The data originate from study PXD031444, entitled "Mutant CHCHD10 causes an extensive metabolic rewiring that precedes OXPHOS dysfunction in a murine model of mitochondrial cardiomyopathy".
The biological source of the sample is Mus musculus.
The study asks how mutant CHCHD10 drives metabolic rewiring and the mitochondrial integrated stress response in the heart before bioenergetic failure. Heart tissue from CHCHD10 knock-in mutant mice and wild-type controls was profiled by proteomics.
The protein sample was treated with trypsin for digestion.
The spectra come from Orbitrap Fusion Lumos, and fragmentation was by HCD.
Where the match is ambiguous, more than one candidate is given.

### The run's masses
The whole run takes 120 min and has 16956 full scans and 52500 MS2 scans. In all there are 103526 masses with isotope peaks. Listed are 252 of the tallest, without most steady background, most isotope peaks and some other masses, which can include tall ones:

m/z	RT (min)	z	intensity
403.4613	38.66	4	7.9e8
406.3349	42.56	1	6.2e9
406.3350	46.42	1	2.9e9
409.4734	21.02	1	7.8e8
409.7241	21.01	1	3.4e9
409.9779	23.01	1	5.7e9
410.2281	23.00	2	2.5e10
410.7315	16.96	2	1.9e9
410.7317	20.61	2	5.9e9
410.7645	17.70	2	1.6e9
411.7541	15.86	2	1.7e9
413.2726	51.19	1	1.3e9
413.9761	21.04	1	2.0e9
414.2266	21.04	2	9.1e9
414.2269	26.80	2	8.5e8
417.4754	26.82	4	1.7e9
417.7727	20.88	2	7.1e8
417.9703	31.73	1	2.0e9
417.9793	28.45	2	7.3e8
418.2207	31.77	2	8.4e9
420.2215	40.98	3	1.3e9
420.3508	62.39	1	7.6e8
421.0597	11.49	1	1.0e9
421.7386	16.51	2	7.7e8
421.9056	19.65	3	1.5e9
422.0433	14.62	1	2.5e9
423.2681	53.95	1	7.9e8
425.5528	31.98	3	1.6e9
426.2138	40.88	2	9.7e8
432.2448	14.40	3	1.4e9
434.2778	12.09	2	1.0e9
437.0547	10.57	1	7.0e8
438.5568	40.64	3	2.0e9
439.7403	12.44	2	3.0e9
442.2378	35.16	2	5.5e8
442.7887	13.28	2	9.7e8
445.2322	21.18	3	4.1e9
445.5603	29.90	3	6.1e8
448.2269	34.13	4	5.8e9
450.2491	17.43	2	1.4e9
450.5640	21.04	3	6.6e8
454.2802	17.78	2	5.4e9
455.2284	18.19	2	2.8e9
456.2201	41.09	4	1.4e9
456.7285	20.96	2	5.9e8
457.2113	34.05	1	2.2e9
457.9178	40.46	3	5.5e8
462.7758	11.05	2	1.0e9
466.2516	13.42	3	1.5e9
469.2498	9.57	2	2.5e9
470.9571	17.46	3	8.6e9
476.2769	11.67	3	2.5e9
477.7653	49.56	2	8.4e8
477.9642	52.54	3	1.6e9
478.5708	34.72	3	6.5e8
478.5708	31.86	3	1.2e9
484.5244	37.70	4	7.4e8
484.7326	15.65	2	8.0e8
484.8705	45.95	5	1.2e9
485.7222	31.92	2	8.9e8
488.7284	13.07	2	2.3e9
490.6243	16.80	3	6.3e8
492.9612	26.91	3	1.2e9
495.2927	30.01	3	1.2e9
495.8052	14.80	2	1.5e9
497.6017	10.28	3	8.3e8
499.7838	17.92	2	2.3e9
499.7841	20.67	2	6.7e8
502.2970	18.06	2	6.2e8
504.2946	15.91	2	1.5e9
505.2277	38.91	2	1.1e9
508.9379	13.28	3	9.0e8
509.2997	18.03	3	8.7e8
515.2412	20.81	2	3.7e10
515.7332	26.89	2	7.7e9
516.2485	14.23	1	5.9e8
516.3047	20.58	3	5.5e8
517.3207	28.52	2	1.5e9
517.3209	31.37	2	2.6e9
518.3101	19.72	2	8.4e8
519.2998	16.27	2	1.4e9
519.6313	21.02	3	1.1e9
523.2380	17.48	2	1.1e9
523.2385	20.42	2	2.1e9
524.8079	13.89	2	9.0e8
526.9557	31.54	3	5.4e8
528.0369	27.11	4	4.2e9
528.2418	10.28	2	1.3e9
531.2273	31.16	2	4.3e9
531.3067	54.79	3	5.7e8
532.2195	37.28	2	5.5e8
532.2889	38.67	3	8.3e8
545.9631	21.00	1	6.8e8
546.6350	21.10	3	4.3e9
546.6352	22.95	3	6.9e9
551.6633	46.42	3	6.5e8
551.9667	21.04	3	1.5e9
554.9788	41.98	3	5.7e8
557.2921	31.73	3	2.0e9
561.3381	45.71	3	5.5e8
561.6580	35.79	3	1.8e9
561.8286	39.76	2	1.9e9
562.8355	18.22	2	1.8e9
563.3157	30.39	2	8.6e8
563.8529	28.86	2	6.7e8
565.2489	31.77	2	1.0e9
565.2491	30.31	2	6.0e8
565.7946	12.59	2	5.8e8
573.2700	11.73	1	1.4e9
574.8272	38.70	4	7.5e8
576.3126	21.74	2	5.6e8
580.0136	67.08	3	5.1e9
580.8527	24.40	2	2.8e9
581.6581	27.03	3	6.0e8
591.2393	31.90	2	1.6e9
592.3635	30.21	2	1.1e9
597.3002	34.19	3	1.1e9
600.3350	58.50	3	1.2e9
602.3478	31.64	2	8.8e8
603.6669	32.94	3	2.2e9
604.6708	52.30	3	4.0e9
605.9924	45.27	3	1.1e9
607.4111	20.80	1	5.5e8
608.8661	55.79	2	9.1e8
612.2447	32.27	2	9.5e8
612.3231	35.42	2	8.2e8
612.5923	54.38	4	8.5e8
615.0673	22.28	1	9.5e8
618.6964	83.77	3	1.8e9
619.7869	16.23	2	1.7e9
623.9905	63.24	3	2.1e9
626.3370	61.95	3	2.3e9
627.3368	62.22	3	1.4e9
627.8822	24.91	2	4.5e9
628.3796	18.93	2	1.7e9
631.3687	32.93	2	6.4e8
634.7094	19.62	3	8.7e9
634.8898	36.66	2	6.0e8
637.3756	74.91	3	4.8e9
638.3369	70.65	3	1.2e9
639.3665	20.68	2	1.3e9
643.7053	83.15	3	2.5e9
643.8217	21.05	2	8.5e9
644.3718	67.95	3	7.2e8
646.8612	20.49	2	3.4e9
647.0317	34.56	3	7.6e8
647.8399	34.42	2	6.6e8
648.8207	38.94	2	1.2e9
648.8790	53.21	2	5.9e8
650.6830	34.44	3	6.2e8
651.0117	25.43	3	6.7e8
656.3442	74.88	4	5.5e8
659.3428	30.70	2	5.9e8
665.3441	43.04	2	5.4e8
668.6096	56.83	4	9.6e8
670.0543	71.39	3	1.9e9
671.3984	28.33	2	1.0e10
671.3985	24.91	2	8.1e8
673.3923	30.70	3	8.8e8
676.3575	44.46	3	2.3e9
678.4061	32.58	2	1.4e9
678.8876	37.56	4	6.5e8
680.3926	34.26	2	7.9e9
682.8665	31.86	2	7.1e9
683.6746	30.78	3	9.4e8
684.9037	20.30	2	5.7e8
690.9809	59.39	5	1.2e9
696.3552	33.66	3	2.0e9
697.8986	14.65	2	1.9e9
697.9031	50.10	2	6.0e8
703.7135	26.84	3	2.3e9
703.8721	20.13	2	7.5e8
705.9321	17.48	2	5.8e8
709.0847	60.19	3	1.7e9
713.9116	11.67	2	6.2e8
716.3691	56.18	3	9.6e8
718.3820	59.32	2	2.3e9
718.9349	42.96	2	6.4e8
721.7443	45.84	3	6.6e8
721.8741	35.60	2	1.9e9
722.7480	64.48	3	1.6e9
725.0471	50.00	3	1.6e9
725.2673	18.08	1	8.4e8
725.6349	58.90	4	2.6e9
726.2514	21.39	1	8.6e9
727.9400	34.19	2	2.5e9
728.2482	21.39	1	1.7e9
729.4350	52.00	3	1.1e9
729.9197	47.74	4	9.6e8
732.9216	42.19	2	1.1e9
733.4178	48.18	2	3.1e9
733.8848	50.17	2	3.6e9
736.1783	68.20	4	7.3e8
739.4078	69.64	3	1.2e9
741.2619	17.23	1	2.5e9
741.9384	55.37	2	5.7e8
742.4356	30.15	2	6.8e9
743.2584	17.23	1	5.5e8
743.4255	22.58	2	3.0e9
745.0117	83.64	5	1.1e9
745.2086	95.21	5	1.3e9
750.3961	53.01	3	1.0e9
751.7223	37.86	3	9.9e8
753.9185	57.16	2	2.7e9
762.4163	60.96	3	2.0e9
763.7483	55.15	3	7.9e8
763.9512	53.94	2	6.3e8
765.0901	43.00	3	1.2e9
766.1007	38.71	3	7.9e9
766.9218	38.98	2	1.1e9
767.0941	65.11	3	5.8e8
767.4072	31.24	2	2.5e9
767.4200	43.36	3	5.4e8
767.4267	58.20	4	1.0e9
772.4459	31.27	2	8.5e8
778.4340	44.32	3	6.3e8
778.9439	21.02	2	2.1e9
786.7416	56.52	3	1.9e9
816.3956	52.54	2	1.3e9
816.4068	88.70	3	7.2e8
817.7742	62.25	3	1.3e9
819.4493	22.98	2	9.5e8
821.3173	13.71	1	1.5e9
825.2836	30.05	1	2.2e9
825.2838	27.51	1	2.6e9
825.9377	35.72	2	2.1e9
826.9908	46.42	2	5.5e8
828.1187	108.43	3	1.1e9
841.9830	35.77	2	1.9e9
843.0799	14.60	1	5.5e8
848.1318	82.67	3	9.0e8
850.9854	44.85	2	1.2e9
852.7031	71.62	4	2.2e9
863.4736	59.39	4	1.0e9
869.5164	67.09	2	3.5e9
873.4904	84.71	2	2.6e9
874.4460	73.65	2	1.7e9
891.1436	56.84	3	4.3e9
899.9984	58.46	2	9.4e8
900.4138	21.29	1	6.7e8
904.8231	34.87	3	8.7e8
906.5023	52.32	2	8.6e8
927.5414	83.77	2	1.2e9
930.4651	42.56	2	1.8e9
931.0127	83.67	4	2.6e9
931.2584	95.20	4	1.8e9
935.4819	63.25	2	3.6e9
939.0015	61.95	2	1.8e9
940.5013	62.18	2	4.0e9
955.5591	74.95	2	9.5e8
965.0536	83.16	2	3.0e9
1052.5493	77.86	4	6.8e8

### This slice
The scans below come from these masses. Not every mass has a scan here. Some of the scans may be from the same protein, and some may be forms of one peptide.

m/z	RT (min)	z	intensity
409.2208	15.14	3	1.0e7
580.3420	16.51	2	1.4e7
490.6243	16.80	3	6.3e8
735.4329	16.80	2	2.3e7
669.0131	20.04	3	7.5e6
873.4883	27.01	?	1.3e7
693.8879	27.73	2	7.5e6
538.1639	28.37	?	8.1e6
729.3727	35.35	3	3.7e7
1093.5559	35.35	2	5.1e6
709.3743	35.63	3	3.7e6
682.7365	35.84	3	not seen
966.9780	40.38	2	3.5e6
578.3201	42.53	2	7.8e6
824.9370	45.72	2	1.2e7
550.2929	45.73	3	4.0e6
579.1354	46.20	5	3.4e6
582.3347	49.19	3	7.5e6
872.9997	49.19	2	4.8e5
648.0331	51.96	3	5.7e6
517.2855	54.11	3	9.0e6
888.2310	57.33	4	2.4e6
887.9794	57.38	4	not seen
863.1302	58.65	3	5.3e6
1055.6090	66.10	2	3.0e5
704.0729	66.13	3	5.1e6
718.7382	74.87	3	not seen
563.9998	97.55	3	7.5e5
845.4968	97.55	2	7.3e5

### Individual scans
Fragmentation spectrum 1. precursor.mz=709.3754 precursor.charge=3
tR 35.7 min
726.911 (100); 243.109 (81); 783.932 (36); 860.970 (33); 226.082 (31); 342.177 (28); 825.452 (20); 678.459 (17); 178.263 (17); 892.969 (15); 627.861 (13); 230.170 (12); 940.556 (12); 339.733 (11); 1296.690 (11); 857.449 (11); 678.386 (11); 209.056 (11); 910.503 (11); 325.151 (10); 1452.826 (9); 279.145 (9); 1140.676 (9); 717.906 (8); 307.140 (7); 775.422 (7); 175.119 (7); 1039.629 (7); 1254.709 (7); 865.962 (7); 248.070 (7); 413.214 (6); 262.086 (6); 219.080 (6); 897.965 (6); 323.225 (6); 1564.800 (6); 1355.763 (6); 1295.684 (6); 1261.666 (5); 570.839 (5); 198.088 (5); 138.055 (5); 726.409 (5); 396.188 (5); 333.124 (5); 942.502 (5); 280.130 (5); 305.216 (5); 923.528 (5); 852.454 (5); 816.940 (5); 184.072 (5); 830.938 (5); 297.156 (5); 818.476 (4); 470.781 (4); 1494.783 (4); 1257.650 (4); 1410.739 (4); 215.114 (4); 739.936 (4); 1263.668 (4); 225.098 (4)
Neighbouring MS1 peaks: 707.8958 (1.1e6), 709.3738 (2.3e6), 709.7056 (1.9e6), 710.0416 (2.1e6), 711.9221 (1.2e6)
Matched peaks: 175.119 y(1), 678.459 y(3), 339.733 y(3)++, 940.556 y(5), 470.781 y(5)++, 1039.629 y(6), 1140.676 y(7), 570.839 y(7)++, 1254.709 y(8), 627.861 y(8)++, 1355.763 y(9), 678.386 y(9)++, 1452.826 y(10), 726.911 y(10)++, 783.932 y(11)++, 857.449 y(12)++, 892.969 y(13)++, 942.502 y(14)++, 243.109 b(2), 342.177 b(3), 413.214 b(4), 923.528 y(5)-NH3, 717.906 y(10)-H2O++, 775.422 y(11)-NH3++, 825.452 y(12)-CH4SO++, 860.970 y(13)-CH4SO++, 910.503 y(14)-CH4SO++, 225.098 b(2)-H2O, 226.082 b(2)-NH3, 325.151 b(3)-NH3, 396.188 b(4)-NH3, 215.114 a(2), 219.080 int(AM[+15.9949]), 262.086 int(M[+15.9949]N), 333.124 int(AM[+15.9949]N), 305.216 cleaved tag
Top candidate: NQVAM[+15.9949]NPTNTVFDAK[+304.2071]R (very high)
Source protein: Heat shock cognate 71 kDa protein (Hspa8, P63017)

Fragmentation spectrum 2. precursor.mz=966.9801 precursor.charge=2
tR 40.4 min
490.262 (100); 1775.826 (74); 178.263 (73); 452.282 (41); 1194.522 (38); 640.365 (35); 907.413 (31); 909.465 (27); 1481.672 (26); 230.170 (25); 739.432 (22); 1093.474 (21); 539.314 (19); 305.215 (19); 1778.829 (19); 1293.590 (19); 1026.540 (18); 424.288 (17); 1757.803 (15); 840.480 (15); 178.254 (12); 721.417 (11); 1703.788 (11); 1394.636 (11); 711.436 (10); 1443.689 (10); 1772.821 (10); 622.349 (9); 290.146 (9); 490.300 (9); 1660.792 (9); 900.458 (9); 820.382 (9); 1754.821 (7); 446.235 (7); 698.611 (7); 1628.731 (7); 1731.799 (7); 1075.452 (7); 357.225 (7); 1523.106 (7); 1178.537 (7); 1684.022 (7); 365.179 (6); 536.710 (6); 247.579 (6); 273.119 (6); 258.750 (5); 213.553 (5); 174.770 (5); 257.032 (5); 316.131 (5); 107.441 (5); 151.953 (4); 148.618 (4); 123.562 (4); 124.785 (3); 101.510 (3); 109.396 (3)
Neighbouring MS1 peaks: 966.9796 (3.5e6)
Matched peaks: 290.146 y(2), 490.262 y(4), 820.382 y(8), 907.413 y(9), 1093.474 y(11), 1194.522 y(12), 1293.590 y(13), 1394.636 y(14), 1481.672 y(15), 452.282 b(1), 539.314 b(2), 640.365 b(3), 739.432 b(4), 840.480 b(5), 1026.540 b(7), 1443.689 b(12), 900.458 b(15)++, 273.119 y(2)-NH3, 622.349 b(3)-H2O, 721.417 b(4)-H2O, 424.288 a(1), 711.436 a(4), 357.225 int(TVR), 305.215 cleaved tag
Top candidate: [+304.2071]-FSTVTGESGSADTVRD (very high)
Source protein: Catalase (Cat, P24270)

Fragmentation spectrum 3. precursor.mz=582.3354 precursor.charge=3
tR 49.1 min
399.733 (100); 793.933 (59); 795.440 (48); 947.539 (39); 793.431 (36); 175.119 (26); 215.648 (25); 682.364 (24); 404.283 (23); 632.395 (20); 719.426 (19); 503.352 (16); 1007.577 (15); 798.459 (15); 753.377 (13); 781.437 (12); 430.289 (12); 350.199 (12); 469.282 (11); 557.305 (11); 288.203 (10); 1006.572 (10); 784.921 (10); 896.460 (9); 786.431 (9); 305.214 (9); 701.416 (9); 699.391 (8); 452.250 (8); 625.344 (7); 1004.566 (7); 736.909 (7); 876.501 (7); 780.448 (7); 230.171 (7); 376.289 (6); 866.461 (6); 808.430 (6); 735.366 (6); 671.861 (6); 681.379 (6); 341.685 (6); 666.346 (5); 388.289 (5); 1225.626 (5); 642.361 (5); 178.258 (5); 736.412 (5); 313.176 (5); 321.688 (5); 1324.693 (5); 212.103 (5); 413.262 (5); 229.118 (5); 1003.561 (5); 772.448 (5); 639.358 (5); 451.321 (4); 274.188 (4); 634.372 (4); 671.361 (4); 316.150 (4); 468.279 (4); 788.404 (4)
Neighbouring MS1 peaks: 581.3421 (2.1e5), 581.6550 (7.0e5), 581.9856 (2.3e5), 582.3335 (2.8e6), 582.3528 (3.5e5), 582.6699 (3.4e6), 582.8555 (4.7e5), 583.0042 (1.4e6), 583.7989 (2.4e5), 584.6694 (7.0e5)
Matched peaks: 175.119 y(1), 274.188 y(2), 430.289 y(3), 215.648 y(3)++, 321.688 y(5)++, 699.391 y(6), 350.199 y(6)++, 798.459 y(7), 399.733 y(7)++, 557.305 y(10)++, 671.361 y(12)++, 404.283 b(1), 503.352 b(2), 632.395 b(3), 719.426 b(4), 947.539 b(6), 736.412 b(11)++, 413.262 y(3)-NH3, 625.344 y(5)-NH3, 313.176 y(5)-NH3++, 681.379 y(6)-H2O, 682.364 y(6)-NH3, 341.685 y(6)-NH3++, 780.448 y(7)-H2O, 781.437 y(7)-NH3, 896.460 y(8)-NH3, 1225.626 y(11)-NH3, 1324.693 y(12)-NH3, 701.416 b(4)-H2O, 376.289 a(1), 229.118 int(VE), 316.150 int(VES), 305.214 cleaved tag, 671.861 y(12)++ 13C, 736.909 b(11)++ 13C
Top candidate: [+304.2071]-VVESLDVGPDRVR (very high)
Source protein: Collagen alpha-3(VI) chain (Col6a3, E9PWQ3)

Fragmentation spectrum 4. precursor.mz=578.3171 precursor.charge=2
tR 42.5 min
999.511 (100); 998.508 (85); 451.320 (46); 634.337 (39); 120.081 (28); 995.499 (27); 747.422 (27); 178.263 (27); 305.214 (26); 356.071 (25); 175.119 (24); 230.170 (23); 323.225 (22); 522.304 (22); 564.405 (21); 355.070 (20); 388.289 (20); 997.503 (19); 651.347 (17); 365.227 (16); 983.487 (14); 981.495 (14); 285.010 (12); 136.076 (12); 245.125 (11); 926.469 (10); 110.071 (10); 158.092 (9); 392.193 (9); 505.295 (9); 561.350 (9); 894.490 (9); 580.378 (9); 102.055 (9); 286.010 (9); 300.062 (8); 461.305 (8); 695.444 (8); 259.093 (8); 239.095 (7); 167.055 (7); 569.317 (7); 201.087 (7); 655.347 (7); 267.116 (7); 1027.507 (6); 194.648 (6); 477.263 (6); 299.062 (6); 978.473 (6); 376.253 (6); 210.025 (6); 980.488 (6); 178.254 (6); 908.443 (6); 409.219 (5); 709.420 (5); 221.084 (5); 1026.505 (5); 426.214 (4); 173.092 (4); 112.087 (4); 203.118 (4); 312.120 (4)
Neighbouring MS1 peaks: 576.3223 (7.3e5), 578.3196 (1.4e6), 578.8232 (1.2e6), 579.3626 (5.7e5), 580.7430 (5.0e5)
Matched peaks: 175.119 y(1), 409.219 y(3), 522.304 y(4), 651.347 y(5), 376.253 b(1), 505.295 b(2), 634.337 b(3), 747.422 b(4), 894.490 b(5), 158.092 y(1)-NH3, 245.125 y(2)-NH3, 392.193 y(3)-NH3, 569.317 p-H2O++, 102.055 Imm-E, 112.087 Imm-R-NH3, 120.081 Imm-F, 305.214 cleaved tag
Top candidate: [+304.2071]-AEEIFSR (moderate); else [+304.2071]-AEELFSR (very low)
The I/L forms fit the peaks equally well.
Source protein: Cholinesterase (Bche, Q03311) (or a close relative)

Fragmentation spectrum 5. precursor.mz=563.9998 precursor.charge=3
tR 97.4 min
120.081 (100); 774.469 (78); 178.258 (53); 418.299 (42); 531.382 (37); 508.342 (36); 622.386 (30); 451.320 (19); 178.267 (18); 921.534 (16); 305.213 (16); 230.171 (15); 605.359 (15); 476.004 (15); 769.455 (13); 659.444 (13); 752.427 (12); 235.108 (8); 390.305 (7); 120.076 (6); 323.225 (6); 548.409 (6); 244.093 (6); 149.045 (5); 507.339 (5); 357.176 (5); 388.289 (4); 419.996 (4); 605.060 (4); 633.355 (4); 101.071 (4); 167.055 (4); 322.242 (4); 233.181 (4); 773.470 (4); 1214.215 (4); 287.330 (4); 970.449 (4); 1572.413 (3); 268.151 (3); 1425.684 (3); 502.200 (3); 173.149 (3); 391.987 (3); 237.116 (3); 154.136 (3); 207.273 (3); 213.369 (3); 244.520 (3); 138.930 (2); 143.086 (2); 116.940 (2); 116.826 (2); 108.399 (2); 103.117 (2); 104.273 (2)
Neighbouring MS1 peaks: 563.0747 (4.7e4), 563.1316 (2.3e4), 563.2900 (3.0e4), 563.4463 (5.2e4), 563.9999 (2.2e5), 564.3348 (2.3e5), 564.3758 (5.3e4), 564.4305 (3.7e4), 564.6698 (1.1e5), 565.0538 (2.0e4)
Matched peaks: 451.320 y(1), 508.342 y(2), 622.386 y(3), 769.455 y(4), 418.299 b(1), 531.382 b(2), 659.444 b(3), 774.469 b(4), 921.534 b(5), 605.359 y(3)-NH3, 752.427 y(4)-NH3, 390.305 a(1), 244.093 int(QD), 357.176 int(LQD), 101.071 Imm-Q, 120.081 Imm-F, 305.213 cleaved tag
Top candidate: [+304.2071]-LLQDFFNGK[+304.2071] (very high)
Source protein: Heat shock cognate 71 kDa protein (Hspa8, P63017) (or a close relative)

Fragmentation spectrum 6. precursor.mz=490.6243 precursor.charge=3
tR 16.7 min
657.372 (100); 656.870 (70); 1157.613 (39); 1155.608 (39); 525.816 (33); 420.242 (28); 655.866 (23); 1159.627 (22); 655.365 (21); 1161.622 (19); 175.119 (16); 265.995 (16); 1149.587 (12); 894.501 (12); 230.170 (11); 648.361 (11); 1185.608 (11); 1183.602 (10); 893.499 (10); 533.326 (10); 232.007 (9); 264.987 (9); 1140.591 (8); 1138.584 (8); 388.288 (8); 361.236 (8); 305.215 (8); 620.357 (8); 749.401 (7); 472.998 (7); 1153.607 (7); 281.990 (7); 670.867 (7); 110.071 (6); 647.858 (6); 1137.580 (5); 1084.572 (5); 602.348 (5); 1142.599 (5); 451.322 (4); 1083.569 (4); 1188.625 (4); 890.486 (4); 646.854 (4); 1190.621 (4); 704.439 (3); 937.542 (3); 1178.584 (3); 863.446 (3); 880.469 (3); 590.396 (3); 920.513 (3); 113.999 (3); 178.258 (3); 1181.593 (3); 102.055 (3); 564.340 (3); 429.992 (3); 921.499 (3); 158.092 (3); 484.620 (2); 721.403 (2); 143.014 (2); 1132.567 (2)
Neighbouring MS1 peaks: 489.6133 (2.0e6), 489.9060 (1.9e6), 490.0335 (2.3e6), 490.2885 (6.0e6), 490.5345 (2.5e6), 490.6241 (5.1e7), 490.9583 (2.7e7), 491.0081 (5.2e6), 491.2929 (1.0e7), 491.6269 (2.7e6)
Matched peaks: 175.119 y(1), 361.236 y(3)++, 937.542 y(5), 525.816 y(6)++, 420.242 b(1), 533.326 b(2), 620.357 b(3), 749.401 b(4), 863.446 b(5), 158.092 y(1)-NH3, 590.396 y(2)-NH3, 704.439 y(3)-NH3, 920.513 y(5)-NH3, 602.348 b(3)-H2O, 721.403 a(4), 484.620 p-H2O+++, 102.055 Imm-E, 305.215 cleaved tag
Top candidate: [+304.2071]-DISENK[+304.2071]R (very high)
Source protein: Heat shock cognate 71 kDa protein (Hspa8, P63017)

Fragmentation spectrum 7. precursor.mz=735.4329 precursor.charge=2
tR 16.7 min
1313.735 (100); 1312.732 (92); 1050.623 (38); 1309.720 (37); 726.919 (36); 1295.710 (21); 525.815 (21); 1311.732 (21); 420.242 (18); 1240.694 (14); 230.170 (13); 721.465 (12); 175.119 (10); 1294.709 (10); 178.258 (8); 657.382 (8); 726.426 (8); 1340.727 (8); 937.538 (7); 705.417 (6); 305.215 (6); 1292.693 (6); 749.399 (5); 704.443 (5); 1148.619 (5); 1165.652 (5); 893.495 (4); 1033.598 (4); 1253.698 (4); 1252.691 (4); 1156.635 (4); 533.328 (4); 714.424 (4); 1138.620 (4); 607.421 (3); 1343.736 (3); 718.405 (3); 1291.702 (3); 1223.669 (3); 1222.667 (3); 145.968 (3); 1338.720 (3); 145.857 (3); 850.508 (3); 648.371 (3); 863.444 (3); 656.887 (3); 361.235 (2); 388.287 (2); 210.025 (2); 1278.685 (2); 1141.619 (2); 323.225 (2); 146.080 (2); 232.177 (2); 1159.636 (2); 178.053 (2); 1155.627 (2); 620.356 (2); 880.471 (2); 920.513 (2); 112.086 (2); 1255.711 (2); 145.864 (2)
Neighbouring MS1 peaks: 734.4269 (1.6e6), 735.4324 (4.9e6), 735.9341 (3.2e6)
The same neutral mass as scan 6, in a different charge state and at about the same time. Recurring here: that scan's b(1), b(2), b(3), b(4), b(5), y(1), y(5) and y(6)++.
Matched peaks: 175.119 y(1), 607.421 y(2), 721.465 y(3), 850.508 y(4), 937.538 y(5), 1050.623 y(6), 525.815 y(6)++, 420.242 b(1), 533.328 b(2), 620.356 b(3), 749.399 b(4), 863.444 b(5), 648.371 b(6)++, 704.443 y(3)-NH3, 920.513 y(5)-NH3, 1033.598 y(6)-NH3, 726.426 p-H2O++, 726.919 p-NH3++, 112.086 Imm-R-NH3, 305.215 cleaved tag
Top candidate: [+304.2071]-DISENK[+304.2071]R (very high)
Source protein: Heat shock cognate 71 kDa protein (Hspa8, P63017)

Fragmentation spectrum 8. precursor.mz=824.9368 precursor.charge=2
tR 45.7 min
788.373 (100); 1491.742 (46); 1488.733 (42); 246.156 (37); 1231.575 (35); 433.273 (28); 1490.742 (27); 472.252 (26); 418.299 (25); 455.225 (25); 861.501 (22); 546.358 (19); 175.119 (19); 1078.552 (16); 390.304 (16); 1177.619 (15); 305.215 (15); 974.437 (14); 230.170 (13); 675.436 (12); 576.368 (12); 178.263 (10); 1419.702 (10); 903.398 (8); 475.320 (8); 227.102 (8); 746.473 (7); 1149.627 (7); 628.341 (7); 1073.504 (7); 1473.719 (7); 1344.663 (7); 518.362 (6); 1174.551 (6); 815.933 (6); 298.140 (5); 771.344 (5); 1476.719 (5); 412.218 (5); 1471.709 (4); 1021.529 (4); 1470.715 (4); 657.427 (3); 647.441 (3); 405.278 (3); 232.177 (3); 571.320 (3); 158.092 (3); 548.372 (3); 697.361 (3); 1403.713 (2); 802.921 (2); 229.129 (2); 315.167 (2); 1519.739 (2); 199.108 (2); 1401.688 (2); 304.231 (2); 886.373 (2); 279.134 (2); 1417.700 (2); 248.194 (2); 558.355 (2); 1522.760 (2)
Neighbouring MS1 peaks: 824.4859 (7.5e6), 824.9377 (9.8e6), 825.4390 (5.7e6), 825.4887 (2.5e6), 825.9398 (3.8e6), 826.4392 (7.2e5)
Matched peaks: 175.119 y(1), 246.156 y(2), 472.252 y(4), 571.320 y(5), 628.341 y(6), 788.373 y(7), 903.398 y(8), 974.437 y(9), 1073.504 y(10), 1174.551 y(11), 1231.575 y(12), 418.299 b(1), 475.320 b(2), 576.368 b(3), 675.436 b(4), 746.473 b(5), 861.501 b(6), 1021.529 b(7), 1078.552 b(8), 1177.619 b(9), 1403.713 b(11), 158.092 y(1)-NH3, 229.129 y(2)-NH3, 455.225 y(4)-NH3, 771.344 y(7)-NH3, 886.373 y(8)-NH3, 558.355 b(3)-H2O, 657.427 b(4)-H2O, 390.304 a(1), 548.372 a(3), 647.441 a(4), 1149.627 a(9), 815.933 p-H2O++, 199.108 int(PE-CO), 227.102 int(PE), 298.140 int(PEA), 305.215 cleaved tag
Top candidate: [+304.2071]-LGTVADC[+57.0215]GVPEAR (very high)
Source protein: Succinate-semialdehyde dehydrogenase, mitochondrial (Aldh5a1, Q8BWF0)

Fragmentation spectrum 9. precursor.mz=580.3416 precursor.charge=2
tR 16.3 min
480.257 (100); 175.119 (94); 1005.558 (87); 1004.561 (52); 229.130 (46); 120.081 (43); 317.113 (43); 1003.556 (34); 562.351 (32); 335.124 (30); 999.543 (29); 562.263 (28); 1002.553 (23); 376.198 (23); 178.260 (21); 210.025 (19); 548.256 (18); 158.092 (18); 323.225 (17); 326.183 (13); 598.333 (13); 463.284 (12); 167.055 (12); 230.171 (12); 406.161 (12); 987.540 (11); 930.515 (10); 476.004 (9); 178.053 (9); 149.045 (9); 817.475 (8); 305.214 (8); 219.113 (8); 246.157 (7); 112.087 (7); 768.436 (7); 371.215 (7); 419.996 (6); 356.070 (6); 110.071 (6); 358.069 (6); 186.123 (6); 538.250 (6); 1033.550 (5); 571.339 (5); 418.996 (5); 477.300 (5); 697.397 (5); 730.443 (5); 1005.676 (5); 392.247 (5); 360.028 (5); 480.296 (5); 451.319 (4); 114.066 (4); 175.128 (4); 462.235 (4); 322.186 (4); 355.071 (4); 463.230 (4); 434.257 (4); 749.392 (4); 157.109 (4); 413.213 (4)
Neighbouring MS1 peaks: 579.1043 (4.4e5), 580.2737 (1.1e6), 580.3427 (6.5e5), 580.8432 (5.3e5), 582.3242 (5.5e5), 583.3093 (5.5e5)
Matched peaks: 175.119 y(1), 246.157 y(2), 598.333 y(6), 697.397 y(7), 768.436 y(8), 392.247 b(1), 463.284 b(2), 562.351 b(3), 730.443 b(5), 817.475 b(6), 157.109 y(1)-H2O, 158.092 y(1)-NH3, 229.130 y(2)-NH3, 326.183 y(3)-NH3, 413.213 y(4)-NH3, 571.339 p-H2O++, 112.087 Imm-R-NH3, 305.214 cleaved tag
Top candidate: [+304.2071]-SAVPASPAR (very high)
Source protein: Distal membrane-arm assembly complex protein 1 (Dmac1, Q9CQ00)

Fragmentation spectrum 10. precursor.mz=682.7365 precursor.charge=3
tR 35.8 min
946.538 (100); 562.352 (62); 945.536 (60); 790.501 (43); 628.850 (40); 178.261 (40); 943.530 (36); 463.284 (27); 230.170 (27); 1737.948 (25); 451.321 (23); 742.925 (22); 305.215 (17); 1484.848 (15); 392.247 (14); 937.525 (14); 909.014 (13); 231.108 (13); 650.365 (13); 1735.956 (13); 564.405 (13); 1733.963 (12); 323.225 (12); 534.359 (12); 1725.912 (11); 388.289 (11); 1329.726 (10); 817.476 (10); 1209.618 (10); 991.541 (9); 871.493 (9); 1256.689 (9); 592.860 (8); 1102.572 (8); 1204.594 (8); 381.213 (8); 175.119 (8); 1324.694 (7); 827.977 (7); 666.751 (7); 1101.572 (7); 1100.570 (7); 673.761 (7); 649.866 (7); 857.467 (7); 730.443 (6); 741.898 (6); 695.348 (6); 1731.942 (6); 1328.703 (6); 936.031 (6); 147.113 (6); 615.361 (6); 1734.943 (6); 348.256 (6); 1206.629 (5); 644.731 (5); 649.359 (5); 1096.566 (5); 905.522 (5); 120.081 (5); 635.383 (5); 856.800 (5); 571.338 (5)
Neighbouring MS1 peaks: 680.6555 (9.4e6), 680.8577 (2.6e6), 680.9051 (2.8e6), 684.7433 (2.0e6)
Relative to scan 9, the neutral mass is about 886.52 Da heavier. Recurring here: scan 9's b(1), b(2), b(3), b(5) and b(6). Shifted by that mass: scan 9's y(6) to 1484.848 (y(11) here).
Matched peaks: 451.321 y(1), 564.405 y(2), 790.501 y(4), 905.522 y(5), 615.361 y(8)++, 1484.848 y(11), 742.925 y(11)++, 827.977 y(13)++, 392.247 b(1), 463.284 b(2), 562.352 b(3), 730.443 b(5), 817.476 b(6), 571.338 b(9)++, 1256.689 b(10), 628.850 b(10)++, 741.898 b(12)++, 650.365 y(9)-NH3++, 534.359 a(3), 305.215 cleaved tag
Top candidate: [+304.2071]-SAVPASPARDPELK[+304.2071] (very high)
Source protein: Distal membrane-arm assembly complex protein 1 (Dmac1, Q9CQ00)

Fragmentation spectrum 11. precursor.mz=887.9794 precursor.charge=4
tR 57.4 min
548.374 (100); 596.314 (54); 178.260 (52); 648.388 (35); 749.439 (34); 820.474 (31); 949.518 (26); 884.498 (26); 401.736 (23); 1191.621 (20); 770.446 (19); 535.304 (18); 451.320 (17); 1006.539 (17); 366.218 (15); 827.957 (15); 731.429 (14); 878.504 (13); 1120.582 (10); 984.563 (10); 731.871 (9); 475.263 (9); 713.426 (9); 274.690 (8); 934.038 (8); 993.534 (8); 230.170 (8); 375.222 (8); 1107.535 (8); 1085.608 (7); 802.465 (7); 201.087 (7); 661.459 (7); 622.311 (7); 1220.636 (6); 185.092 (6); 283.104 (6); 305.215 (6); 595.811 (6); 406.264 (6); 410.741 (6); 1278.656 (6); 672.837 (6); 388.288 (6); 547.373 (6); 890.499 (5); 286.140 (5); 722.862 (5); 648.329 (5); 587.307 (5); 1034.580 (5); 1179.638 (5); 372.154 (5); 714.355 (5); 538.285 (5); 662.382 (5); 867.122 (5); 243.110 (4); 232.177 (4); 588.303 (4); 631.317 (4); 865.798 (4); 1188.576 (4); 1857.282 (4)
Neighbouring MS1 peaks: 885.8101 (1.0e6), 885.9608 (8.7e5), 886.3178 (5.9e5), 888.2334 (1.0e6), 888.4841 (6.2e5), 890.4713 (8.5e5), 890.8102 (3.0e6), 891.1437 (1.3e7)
Matched peaks: 451.320 y(1), 548.374 y(2), 274.690 y(2)++, 661.459 y(3), 878.504 y(5), 993.534 y(6), 713.426 y(7)++, 770.446 y(8)++, 827.957 y(9)++, 884.498 y(10)++, 934.038 y(11)++, 984.563 y(12)++, 1085.608 y(14)++, 1179.638 y(16)++, 406.264 b(1), 535.304 b(2), 648.388 b(3), 749.439 b(4), 820.474 b(5), 949.518 b(6), 1006.539 b(7), 1120.582 b(8), 1191.621 b(9), 1278.656 b(10), 731.429 b(4)-H2O, 802.465 b(5)-H2O, 201.087 int(AE), 243.110 int(GNA), 372.154 int(AEGN), 662.382 int(DNK[+304.2071]), 305.215 cleaved tag
Top candidate: [+304.2071]-TEITAEGNASTTTTVIDNK[+304.2071]N[+0.9840]GC[+57.0215]IPK[+304.2071] (very high)
Source protein: Triadin (Trdn, E9Q9K5)

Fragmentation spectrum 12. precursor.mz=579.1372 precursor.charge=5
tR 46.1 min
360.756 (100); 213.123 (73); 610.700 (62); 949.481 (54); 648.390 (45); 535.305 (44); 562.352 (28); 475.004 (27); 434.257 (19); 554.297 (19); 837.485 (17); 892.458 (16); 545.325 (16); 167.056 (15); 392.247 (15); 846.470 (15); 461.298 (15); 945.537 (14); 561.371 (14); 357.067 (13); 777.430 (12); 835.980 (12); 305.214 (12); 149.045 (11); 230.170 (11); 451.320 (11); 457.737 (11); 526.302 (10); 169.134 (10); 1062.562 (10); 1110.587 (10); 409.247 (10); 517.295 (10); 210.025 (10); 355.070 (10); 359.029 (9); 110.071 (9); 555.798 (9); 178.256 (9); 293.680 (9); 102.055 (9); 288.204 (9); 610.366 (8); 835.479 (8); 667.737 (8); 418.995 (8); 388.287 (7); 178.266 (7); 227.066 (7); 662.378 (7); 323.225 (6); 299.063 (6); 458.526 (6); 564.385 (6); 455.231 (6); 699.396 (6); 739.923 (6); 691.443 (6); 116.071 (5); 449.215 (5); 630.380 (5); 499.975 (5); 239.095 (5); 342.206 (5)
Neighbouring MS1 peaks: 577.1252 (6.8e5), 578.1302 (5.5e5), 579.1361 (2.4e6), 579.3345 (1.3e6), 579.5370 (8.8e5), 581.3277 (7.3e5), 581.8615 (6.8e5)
Matched peaks: 451.320 y(1), 360.756 y(3)++, 691.443 y(7)++, 461.298 y(7)+++, 545.325 y(9)+++, 610.700 y(11)+++, 434.257 b(1), 535.305 b(2), 648.390 b(3), 777.430 b(4), 892.458 b(5), 949.481 b(6), 1062.562 b(7), 517.295 b(2)-H2O, 630.380 b(3)-H2O, 449.215 int(PVHD), 662.378 int(DGK[+304.2071]G), 102.055 Imm-E, 110.071 Imm-H, 305.214 cleaved tag
Top candidate: [+304.2071]-ETLEDGLPVHDGK[+304.2071]GDIRK[+304.2071] (very high)
Source protein: Heme oxygenase 2 (Hmox2, O70252)

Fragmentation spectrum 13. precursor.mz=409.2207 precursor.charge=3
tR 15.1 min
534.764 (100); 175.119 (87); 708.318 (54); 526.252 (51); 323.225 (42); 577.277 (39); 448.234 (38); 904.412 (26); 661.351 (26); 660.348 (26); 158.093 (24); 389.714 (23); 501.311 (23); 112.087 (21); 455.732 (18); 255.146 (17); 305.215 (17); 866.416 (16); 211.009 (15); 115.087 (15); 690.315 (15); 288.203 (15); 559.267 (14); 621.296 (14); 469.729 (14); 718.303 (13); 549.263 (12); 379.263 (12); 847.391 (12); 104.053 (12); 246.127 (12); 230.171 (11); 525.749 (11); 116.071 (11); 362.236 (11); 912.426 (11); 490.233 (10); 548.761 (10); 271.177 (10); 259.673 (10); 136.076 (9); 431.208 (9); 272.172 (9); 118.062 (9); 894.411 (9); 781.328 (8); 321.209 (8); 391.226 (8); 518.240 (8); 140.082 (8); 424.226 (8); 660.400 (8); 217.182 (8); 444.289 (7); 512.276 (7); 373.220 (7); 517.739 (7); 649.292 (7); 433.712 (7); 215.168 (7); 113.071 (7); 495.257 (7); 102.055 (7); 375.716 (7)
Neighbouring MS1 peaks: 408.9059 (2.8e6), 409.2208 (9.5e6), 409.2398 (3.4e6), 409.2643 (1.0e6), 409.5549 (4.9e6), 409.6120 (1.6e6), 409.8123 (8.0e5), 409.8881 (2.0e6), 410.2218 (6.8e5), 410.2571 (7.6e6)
Matched peaks: 175.119 y(1), 288.203 y(2), 448.234 y(3), 577.277 y(4), 708.318 y(5), 362.236 b(1), 259.673 b(2)++, 389.714 b(4)++, 469.729 b(5)++, 158.093 y(1)-NH3, 271.177 y(2)-NH3, 431.208 y(3)-NH3, 559.267 y(4)-H2O, 847.391 y(6)-NH3, 501.311 b(2)-NH3, 102.055 Imm-E, 104.053 Imm-M, 112.087 Imm-R-NH3, 305.215 cleaved tag
Top candidate: [+304.2071]-GRMEC[+57.0215]IR (very high)
Source protein: Glutathione S-transferase A1 (Gsta1, P13745) (or a close relative)

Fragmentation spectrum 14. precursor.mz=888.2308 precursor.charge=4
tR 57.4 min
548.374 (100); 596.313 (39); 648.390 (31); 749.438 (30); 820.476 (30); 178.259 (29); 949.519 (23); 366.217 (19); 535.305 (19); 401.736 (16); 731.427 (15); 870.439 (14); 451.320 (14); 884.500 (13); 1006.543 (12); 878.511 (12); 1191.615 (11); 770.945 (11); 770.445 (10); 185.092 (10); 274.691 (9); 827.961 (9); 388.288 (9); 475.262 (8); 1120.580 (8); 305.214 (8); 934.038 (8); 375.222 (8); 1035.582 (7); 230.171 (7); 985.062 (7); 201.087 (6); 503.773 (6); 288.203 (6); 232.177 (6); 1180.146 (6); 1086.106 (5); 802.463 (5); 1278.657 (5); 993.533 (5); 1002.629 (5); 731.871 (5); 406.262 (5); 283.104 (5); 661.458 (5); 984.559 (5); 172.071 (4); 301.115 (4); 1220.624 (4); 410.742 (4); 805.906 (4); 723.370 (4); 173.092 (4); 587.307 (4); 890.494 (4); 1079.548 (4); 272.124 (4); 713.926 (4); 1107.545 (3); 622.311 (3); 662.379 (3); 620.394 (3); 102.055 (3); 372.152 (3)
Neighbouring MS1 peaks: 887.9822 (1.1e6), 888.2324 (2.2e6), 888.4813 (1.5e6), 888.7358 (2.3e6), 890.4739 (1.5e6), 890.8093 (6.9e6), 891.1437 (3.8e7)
Matched peaks: 451.320 y(1), 548.374 y(2), 274.691 y(2)++, 661.458 y(3), 878.511 y(5), 993.533 y(6), 770.445 y(8)++, 827.961 y(9)++, 884.500 y(10)++, 934.038 y(11)++, 984.559 y(12)++, 406.262 b(1), 535.305 b(2), 648.390 b(3), 749.438 b(4), 820.476 b(5), 949.519 b(6), 1006.543 b(7), 1120.580 b(8), 1191.615 b(9), 1278.657 b(10), 731.427 b(4)-H2O, 802.463 b(5)-H2O, 620.394 a(3), 172.071 int(GN), 173.092 int(TA), 201.087 int(AE), 283.104 int(EGN-H2O), 301.115 int(EGN), 372.152 int(AEGN), 662.379 int(DNK[+304.2071]), 102.055 Imm-E, 305.214 cleaved tag, 770.945 y(8)++ 13C, 985.062 y(12)++ 13C
Top candidate: [+304.2071]-TEITAEGNASTTTTVIDNK[+304.2071]N[+0.9840]GC[+57.0215]IPK[+304.2071] isolated at M+1 (high)
Source protein: Triadin (Trdn, E9Q9K5)

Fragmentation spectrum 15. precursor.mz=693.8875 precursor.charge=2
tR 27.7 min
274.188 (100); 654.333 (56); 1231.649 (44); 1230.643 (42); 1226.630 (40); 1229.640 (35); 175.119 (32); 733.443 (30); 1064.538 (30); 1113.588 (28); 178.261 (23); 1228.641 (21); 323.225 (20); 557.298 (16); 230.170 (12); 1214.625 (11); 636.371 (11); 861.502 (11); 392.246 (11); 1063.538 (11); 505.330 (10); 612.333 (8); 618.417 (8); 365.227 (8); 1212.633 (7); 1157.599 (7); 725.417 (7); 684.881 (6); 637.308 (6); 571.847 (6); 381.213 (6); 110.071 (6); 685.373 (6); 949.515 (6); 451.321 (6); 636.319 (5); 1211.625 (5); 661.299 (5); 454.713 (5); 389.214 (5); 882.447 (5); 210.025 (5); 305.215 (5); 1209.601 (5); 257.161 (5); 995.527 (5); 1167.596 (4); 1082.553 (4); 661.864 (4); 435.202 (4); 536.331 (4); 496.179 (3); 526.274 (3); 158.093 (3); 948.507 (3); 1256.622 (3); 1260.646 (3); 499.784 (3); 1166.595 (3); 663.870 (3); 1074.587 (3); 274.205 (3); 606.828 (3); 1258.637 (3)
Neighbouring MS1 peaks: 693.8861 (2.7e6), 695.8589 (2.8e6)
Matched peaks: 175.119 y(1), 274.188 y(2), 389.214 y(3), 526.274 y(4), 654.333 y(5), 882.447 y(7), 995.527 y(8), 392.246 b(1), 505.330 b(2), 618.417 b(3), 733.443 b(4), 861.502 b(5), 499.784 b(6)++, 1113.588 b(7), 557.298 b(7)++, 606.828 b(8)++, 158.093 y(1)-NH3, 257.161 y(2)-NH3, 636.319 y(5)-H2O, 637.308 y(5)-NH3, 684.881 p-H2O++, 685.373 p-NH3++, 496.179 int(DQHD), 110.071 Imm-H, 305.215 cleaved tag
Top candidate: [+304.2071]-SILDQHDVR (very high)
Source protein: Prostamide/prostaglandin F synthase (Prxl2b, Q9DB60)

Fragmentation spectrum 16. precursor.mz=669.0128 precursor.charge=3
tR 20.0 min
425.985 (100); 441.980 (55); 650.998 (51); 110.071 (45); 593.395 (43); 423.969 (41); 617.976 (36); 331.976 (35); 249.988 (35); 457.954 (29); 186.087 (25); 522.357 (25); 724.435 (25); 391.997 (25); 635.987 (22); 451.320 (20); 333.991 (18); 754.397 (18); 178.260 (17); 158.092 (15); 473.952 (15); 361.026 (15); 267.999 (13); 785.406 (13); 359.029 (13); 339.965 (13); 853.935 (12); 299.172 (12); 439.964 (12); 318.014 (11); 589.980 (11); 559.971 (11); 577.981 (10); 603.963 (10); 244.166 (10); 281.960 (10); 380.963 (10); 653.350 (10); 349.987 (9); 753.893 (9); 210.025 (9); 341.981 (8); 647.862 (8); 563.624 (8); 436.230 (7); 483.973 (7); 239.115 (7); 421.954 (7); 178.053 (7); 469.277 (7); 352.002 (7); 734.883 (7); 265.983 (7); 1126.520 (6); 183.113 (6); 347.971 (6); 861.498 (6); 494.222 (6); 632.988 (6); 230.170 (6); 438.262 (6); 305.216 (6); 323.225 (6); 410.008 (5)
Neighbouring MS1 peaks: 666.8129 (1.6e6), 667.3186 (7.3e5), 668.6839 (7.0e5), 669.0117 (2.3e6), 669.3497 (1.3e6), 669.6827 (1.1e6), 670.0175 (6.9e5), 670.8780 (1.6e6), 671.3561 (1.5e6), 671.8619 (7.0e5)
Matched peaks: 451.320 y(1), 522.357 y(2), 593.395 y(3), 724.435 y(4), 861.498 y(5), 653.350 y(10)++, 734.883 y(11)++, 785.406 y(12)++, 853.935 y(13)++, 186.087 b(2), 299.172 b(3), 436.230 b(4), 1126.520 b(11)-H2O, 158.092 a(2), 494.222 int(TYTQ), 110.071 Imm-H, 305.216 cleaved tag
Top candidate: NAIHTYTQAGSHMAAK[+304.2071] (very high)
Source protein: Catalase (Cat, P24270)

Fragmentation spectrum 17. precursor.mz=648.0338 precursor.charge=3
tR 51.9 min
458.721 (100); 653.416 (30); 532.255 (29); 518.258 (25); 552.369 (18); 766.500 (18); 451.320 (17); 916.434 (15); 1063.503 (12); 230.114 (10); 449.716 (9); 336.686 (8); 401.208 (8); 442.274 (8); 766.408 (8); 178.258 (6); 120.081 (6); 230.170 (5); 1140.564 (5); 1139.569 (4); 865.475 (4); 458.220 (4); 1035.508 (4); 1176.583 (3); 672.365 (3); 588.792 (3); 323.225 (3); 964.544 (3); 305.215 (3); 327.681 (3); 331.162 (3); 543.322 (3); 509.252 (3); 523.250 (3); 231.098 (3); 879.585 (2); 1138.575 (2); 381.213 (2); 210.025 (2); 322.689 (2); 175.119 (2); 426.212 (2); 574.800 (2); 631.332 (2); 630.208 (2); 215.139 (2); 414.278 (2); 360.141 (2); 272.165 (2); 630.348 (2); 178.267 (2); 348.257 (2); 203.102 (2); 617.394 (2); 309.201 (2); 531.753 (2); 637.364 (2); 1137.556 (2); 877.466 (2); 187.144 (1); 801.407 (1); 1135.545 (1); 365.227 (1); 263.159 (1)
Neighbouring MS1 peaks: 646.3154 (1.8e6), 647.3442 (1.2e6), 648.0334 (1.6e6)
Matched peaks: 451.320 y(1), 552.369 y(2), 653.416 y(3), 766.500 y(4), 879.585 y(5), 442.274 b(1), 543.322 b(2), 272.165 b(2)++, 672.365 b(3), 336.686 b(3)++, 801.407 b(4), 401.208 b(4)++, 916.434 b(5), 458.721 b(5)++, 1063.503 b(6), 532.255 b(6)++, 1176.583 b(7), 588.792 b(7)++, 263.159 b(2)-H2O++, 327.681 b(3)-H2O++, 449.716 b(5)-H2O++, 523.250 b(6)-H2O++, 414.278 a(1), 1035.508 a(6), 187.144 int(IT-CO), 203.102 int(TT), 215.139 int(IT), 231.098 int(TE), 360.141 int(TEE), 120.081 Imm-F, 305.215 cleaved tag
Top candidate: [+304.2071]-HTEEDFIITTK[+304.2071] (very high)
Source protein: Cholinesterase (Bche, Q03311)

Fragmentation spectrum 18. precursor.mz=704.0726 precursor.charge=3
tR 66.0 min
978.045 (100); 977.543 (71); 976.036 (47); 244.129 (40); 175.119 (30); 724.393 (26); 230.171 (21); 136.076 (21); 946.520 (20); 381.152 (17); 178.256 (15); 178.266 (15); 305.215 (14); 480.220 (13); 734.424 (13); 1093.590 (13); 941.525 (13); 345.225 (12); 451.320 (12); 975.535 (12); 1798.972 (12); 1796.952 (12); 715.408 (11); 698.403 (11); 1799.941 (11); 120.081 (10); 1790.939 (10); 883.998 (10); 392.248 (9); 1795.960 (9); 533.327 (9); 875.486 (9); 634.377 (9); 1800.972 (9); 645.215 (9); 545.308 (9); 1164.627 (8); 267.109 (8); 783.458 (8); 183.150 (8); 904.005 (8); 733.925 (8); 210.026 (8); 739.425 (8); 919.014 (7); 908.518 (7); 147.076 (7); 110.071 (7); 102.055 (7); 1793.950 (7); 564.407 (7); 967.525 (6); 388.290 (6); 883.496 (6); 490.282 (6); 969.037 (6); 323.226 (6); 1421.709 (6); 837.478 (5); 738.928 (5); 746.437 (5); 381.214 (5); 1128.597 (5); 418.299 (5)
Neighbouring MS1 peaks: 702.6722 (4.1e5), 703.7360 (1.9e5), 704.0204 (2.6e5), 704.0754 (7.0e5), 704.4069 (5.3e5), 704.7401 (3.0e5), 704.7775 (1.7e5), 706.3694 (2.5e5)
Matched peaks: 175.119 y(1), 345.225 y(3), 545.308 y(5), 715.408 y(7), 738.928 y(11)++, 392.248 b(1), 634.377 b(3), 698.403 b(7)++, 733.925 b(8)++, 783.458 b(9)++, 883.496 b(11)++, 919.014 b(12)++, 102.055 Imm-E, 305.215 cleaved tag, 734.424 b(8)++ 13C, 739.425 y(11)++ 13C, 883.998 b(11)++ 13C
Top candidate: [+304.2071]-SLEAEK[+304.2071]EAVAEAVR (high)
Source protein: Serine--tRNA ligase, mitochondrial (Sars2, Q9JJL8)

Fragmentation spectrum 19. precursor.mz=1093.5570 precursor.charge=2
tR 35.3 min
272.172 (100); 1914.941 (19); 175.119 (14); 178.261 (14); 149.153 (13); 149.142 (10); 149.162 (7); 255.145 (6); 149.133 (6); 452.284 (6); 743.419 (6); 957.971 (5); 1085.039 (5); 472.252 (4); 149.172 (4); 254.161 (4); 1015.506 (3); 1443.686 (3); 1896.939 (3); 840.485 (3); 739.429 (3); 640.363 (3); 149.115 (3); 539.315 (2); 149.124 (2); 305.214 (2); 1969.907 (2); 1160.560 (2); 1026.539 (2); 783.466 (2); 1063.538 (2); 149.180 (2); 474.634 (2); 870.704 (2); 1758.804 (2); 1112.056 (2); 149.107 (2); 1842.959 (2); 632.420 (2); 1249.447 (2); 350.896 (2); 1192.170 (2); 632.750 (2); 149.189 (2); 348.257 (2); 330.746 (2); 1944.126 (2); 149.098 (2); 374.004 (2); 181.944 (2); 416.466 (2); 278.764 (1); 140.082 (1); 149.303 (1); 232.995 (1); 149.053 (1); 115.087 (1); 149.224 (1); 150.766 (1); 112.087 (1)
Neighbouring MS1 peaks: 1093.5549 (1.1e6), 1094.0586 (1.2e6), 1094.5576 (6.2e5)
Against scan 2, this peptide measures about 253.15 Da heavier. The peaks in common include that scan's b(1), b(2), b(3), b(4), b(5), b(7) and b(12). Moved by the same mass: that scan's y(4) to 743.419 (y(6) here), y(9) to 1160.560 (y(11) here).
Matched peaks: 175.119 y(1), 272.172 y(2), 743.419 y(6), 1160.560 y(11), 452.284 b(1), 539.315 b(2), 640.363 b(3), 739.429 b(4), 840.485 b(5), 1026.539 b(7), 1443.686 b(12), 1914.941 b(16), 957.971 b(16)++, 254.161 y(2)-H2O, 255.145 y(2)-NH3, 1896.939 b(16)-H2O, 1085.039 p-NH3++, 472.252 int(DTVR), 112.087 Imm-R-NH3, 305.214 cleaved tag
Top candidate: [+304.2071]-FSTVTGESGSADTVRDPR (very high)
Source protein: Catalase (Cat, P24270)

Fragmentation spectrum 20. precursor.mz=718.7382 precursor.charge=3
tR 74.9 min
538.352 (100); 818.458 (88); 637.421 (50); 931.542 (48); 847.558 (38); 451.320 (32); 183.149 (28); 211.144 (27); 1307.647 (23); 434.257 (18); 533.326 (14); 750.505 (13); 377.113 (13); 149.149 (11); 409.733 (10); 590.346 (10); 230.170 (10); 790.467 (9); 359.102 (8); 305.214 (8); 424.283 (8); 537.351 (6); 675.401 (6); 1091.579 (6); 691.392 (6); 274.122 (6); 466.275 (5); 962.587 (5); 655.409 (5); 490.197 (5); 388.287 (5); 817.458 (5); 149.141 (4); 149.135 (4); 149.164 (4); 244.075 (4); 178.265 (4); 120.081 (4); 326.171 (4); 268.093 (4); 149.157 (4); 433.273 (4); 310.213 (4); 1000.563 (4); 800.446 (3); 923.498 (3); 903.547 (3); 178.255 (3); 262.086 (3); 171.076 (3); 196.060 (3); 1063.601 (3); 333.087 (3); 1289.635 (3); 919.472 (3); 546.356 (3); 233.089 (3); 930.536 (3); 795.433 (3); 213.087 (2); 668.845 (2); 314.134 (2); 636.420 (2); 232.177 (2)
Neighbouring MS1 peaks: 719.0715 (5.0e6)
Matched peaks: 451.320 y(1), 538.352 y(2), 637.421 y(3), 750.505 y(4), 847.558 y(5), 424.283 y(5)++, 962.587 y(6), 434.257 b(1), 533.326 b(2), 590.346 b(3), 818.458 b(5), 931.542 b(6), 1091.579 b(7), 1307.647 b(9), 310.213 y(3)-H2O++, 800.446 b(5)-H2O, 1289.635 b(9)-H2O, 790.467 a(5), 903.547 a(6), 183.149 int(PL-CO), 211.144 int(PL), 213.087 int(DP), 244.075 int(C[+57.0215]T-H2O), 262.086 int(C[+57.0215]T), 274.122 int(LC[+57.0215]), 314.134 int(TDP), 326.171 int(DPL), 359.102 int(C[+57.0215]TD-H2O), 377.113 int(C[+57.0215]TD), 490.197 int(LC[+57.0215]TD), 305.214 cleaved tag
Top candidate: [+304.2071]-EVGEVLC[+57.0215]TDPLVSK[+304.2071] (very high)
Source protein: Succinate-semialdehyde dehydrogenase, mitochondrial (Aldh5a1, Q8BWF0)

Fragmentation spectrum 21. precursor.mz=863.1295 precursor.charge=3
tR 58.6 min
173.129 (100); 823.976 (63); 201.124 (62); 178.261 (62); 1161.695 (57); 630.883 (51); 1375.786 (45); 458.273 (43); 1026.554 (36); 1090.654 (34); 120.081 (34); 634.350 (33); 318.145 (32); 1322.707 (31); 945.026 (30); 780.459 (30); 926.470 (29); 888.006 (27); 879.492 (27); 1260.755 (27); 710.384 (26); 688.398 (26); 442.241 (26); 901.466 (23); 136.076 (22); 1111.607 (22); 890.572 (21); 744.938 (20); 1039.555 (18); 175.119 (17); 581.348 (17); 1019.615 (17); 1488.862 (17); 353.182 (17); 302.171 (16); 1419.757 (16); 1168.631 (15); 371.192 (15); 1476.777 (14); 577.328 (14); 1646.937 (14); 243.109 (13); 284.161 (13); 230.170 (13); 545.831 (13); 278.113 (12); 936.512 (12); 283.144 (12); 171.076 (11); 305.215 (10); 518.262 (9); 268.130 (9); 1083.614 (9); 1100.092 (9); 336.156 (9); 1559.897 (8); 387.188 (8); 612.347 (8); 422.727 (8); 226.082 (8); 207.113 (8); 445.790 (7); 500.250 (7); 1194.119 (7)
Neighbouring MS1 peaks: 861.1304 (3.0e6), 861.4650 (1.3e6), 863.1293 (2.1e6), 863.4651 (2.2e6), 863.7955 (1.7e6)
Matched peaks: 175.119 y(1), 442.241 y(4), 612.347 y(6), 926.470 y(9), 1039.555 y(10), 1322.707 y(13), 1419.757 y(14), 710.384 y(14)++, 1476.777 y(15), 577.328 b(3), 634.350 b(4), 901.466 b(7), 1111.607 b(9), 1168.631 b(10), 1083.614 a(9), 305.215 cleaved tag
Top candidate: [+304.2071]-GSQGPP[+15.9949]GPIGPP[+15.9949]GLIGEQGIP[+15.9949]GPR (very low)
Source protein: Collagen alpha-3(VI) chain (Col6a3, E9PWQ3), if the peptide is right

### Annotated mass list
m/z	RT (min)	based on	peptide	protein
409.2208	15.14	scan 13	[+304.2071]-GRMEC[+57.0215]IR	Gsta1 (or a close relative)
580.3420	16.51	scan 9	[+304.2071]-SAVPASPAR	Dmac1
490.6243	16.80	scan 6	[+304.2071]-DISENK[+304.2071]R	Hspa8
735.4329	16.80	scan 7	[+304.2071]-DISENK[+304.2071]R	Hspa8
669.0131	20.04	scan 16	NAIHTYTQAGSHMAAK[+304.2071]	Cat
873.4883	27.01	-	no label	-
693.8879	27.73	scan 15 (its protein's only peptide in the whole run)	[+304.2071]-SILDQHDVR	Prxl2b (rests on one peptide)
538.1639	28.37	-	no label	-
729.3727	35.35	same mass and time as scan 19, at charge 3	[+304.2071]-FSTVTGESGSADTVRDPR	Cat
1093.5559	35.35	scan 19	[+304.2071]-FSTVTGESGSADTVRDPR	Cat
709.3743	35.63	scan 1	NQVAM[+15.9949]NPTNTVFDAK[+304.2071]R	Hspa8
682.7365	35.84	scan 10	[+304.2071]-SAVPASPARDPELK[+304.2071]	Dmac1
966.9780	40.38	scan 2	[+304.2071]-FSTVTGESGSADTVRD	Cat
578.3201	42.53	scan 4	[+304.2071]-AEEIFSR (I or L uncertain)	Bche (or a close relative)
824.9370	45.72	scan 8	[+304.2071]-LGTVADC[+57.0215]GVPEAR	Aldh5a1
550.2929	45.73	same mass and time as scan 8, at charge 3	[+304.2071]-LGTVADC[+57.0215]GVPEAR	Aldh5a1
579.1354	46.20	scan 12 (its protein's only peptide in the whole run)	[+304.2071]-ETLEDGLPVHDGK[+304.2071]GDIRK[+304.2071]	Hmox2 (rests on one peptide)
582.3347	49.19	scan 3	[+304.2071]-VVESLDVGPDRVR	Col6a3
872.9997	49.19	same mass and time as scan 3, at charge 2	[+304.2071]-VVESLDVGPDRVR	Col6a3
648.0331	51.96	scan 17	[+304.2071]-HTEEDFIITTK[+304.2071]	Bche
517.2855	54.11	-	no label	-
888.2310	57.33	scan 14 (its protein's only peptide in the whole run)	[+304.2071]-TEITAEGNASTTTTVIDNK[+304.2071]N[+0.9840]GC[+57.0215]IPK[+304.2071] isolated at M+1	Trdn (rests on one peptide)
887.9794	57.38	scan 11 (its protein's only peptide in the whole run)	[+304.2071]-TEITAEGNASTTTTVIDNK[+304.2071]N[+0.9840]GC[+57.0215]IPK[+304.2071]	Trdn (rests on one peptide)
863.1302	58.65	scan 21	[+304.2071]-GSQGPP[+15.9949]GPIGPP[+15.9949]GLIGEQGIP[+15.9949]GPR (only a guess)	Col6a3, if the peptide is right
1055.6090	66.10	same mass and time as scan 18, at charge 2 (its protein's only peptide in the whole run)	[+304.2071]-SLEAEK[+304.2071]EAVAEAVR	Sars2 (rests on one peptide)
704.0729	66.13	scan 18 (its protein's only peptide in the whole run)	[+304.2071]-SLEAEK[+304.2071]EAVAEAVR	Sars2 (rests on one peptide)
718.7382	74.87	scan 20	[+304.2071]-EVGEVLC[+57.0215]TDPLVSK[+304.2071]	Aldh5a1
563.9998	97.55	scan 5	[+304.2071]-LLQDFFNGK[+304.2071]	Hspa8 (or a close relative)
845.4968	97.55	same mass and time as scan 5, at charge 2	[+304.2071]-LLQDFFNGK[+304.2071]	Hspa8 (or a close relative)

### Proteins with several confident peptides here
- Scans 1, 5, 6 and 7: 3 peptides of Heat shock cognate 71 kDa protein (Hspa8, P63017). These scans cover residues 57-72, 252-258 and 349-357 of its 646 residues. 1 of the peptides could also come from a close relative.
- Scans 2, 16 and 19: 3 peptides of Catalase (Cat, P24270). These scans cover residues 113-130 and 507-522 of its 527 residues.
- Scans 4 and 17: 2 peptides of Cholinesterase (Bche, Q03311). These scans cover residues 28-38 and 488-494 of its 603 residues. 1 of the peptides could also come from a close relative.
- Scans 8 and 20: 2 peptides of Succinate-semialdehyde dehydrogenase, mitochondrial (Aldh5a1, Q8BWF0). These scans cover residues 75-87 and 254-267 of its 523 residues.
- Scans 9 and 10: 2 peptides of Distal membrane-arm assembly complex protein 1 (Dmac1, Q9CQ00). These scans cover residues 31-44 of its 111 residues.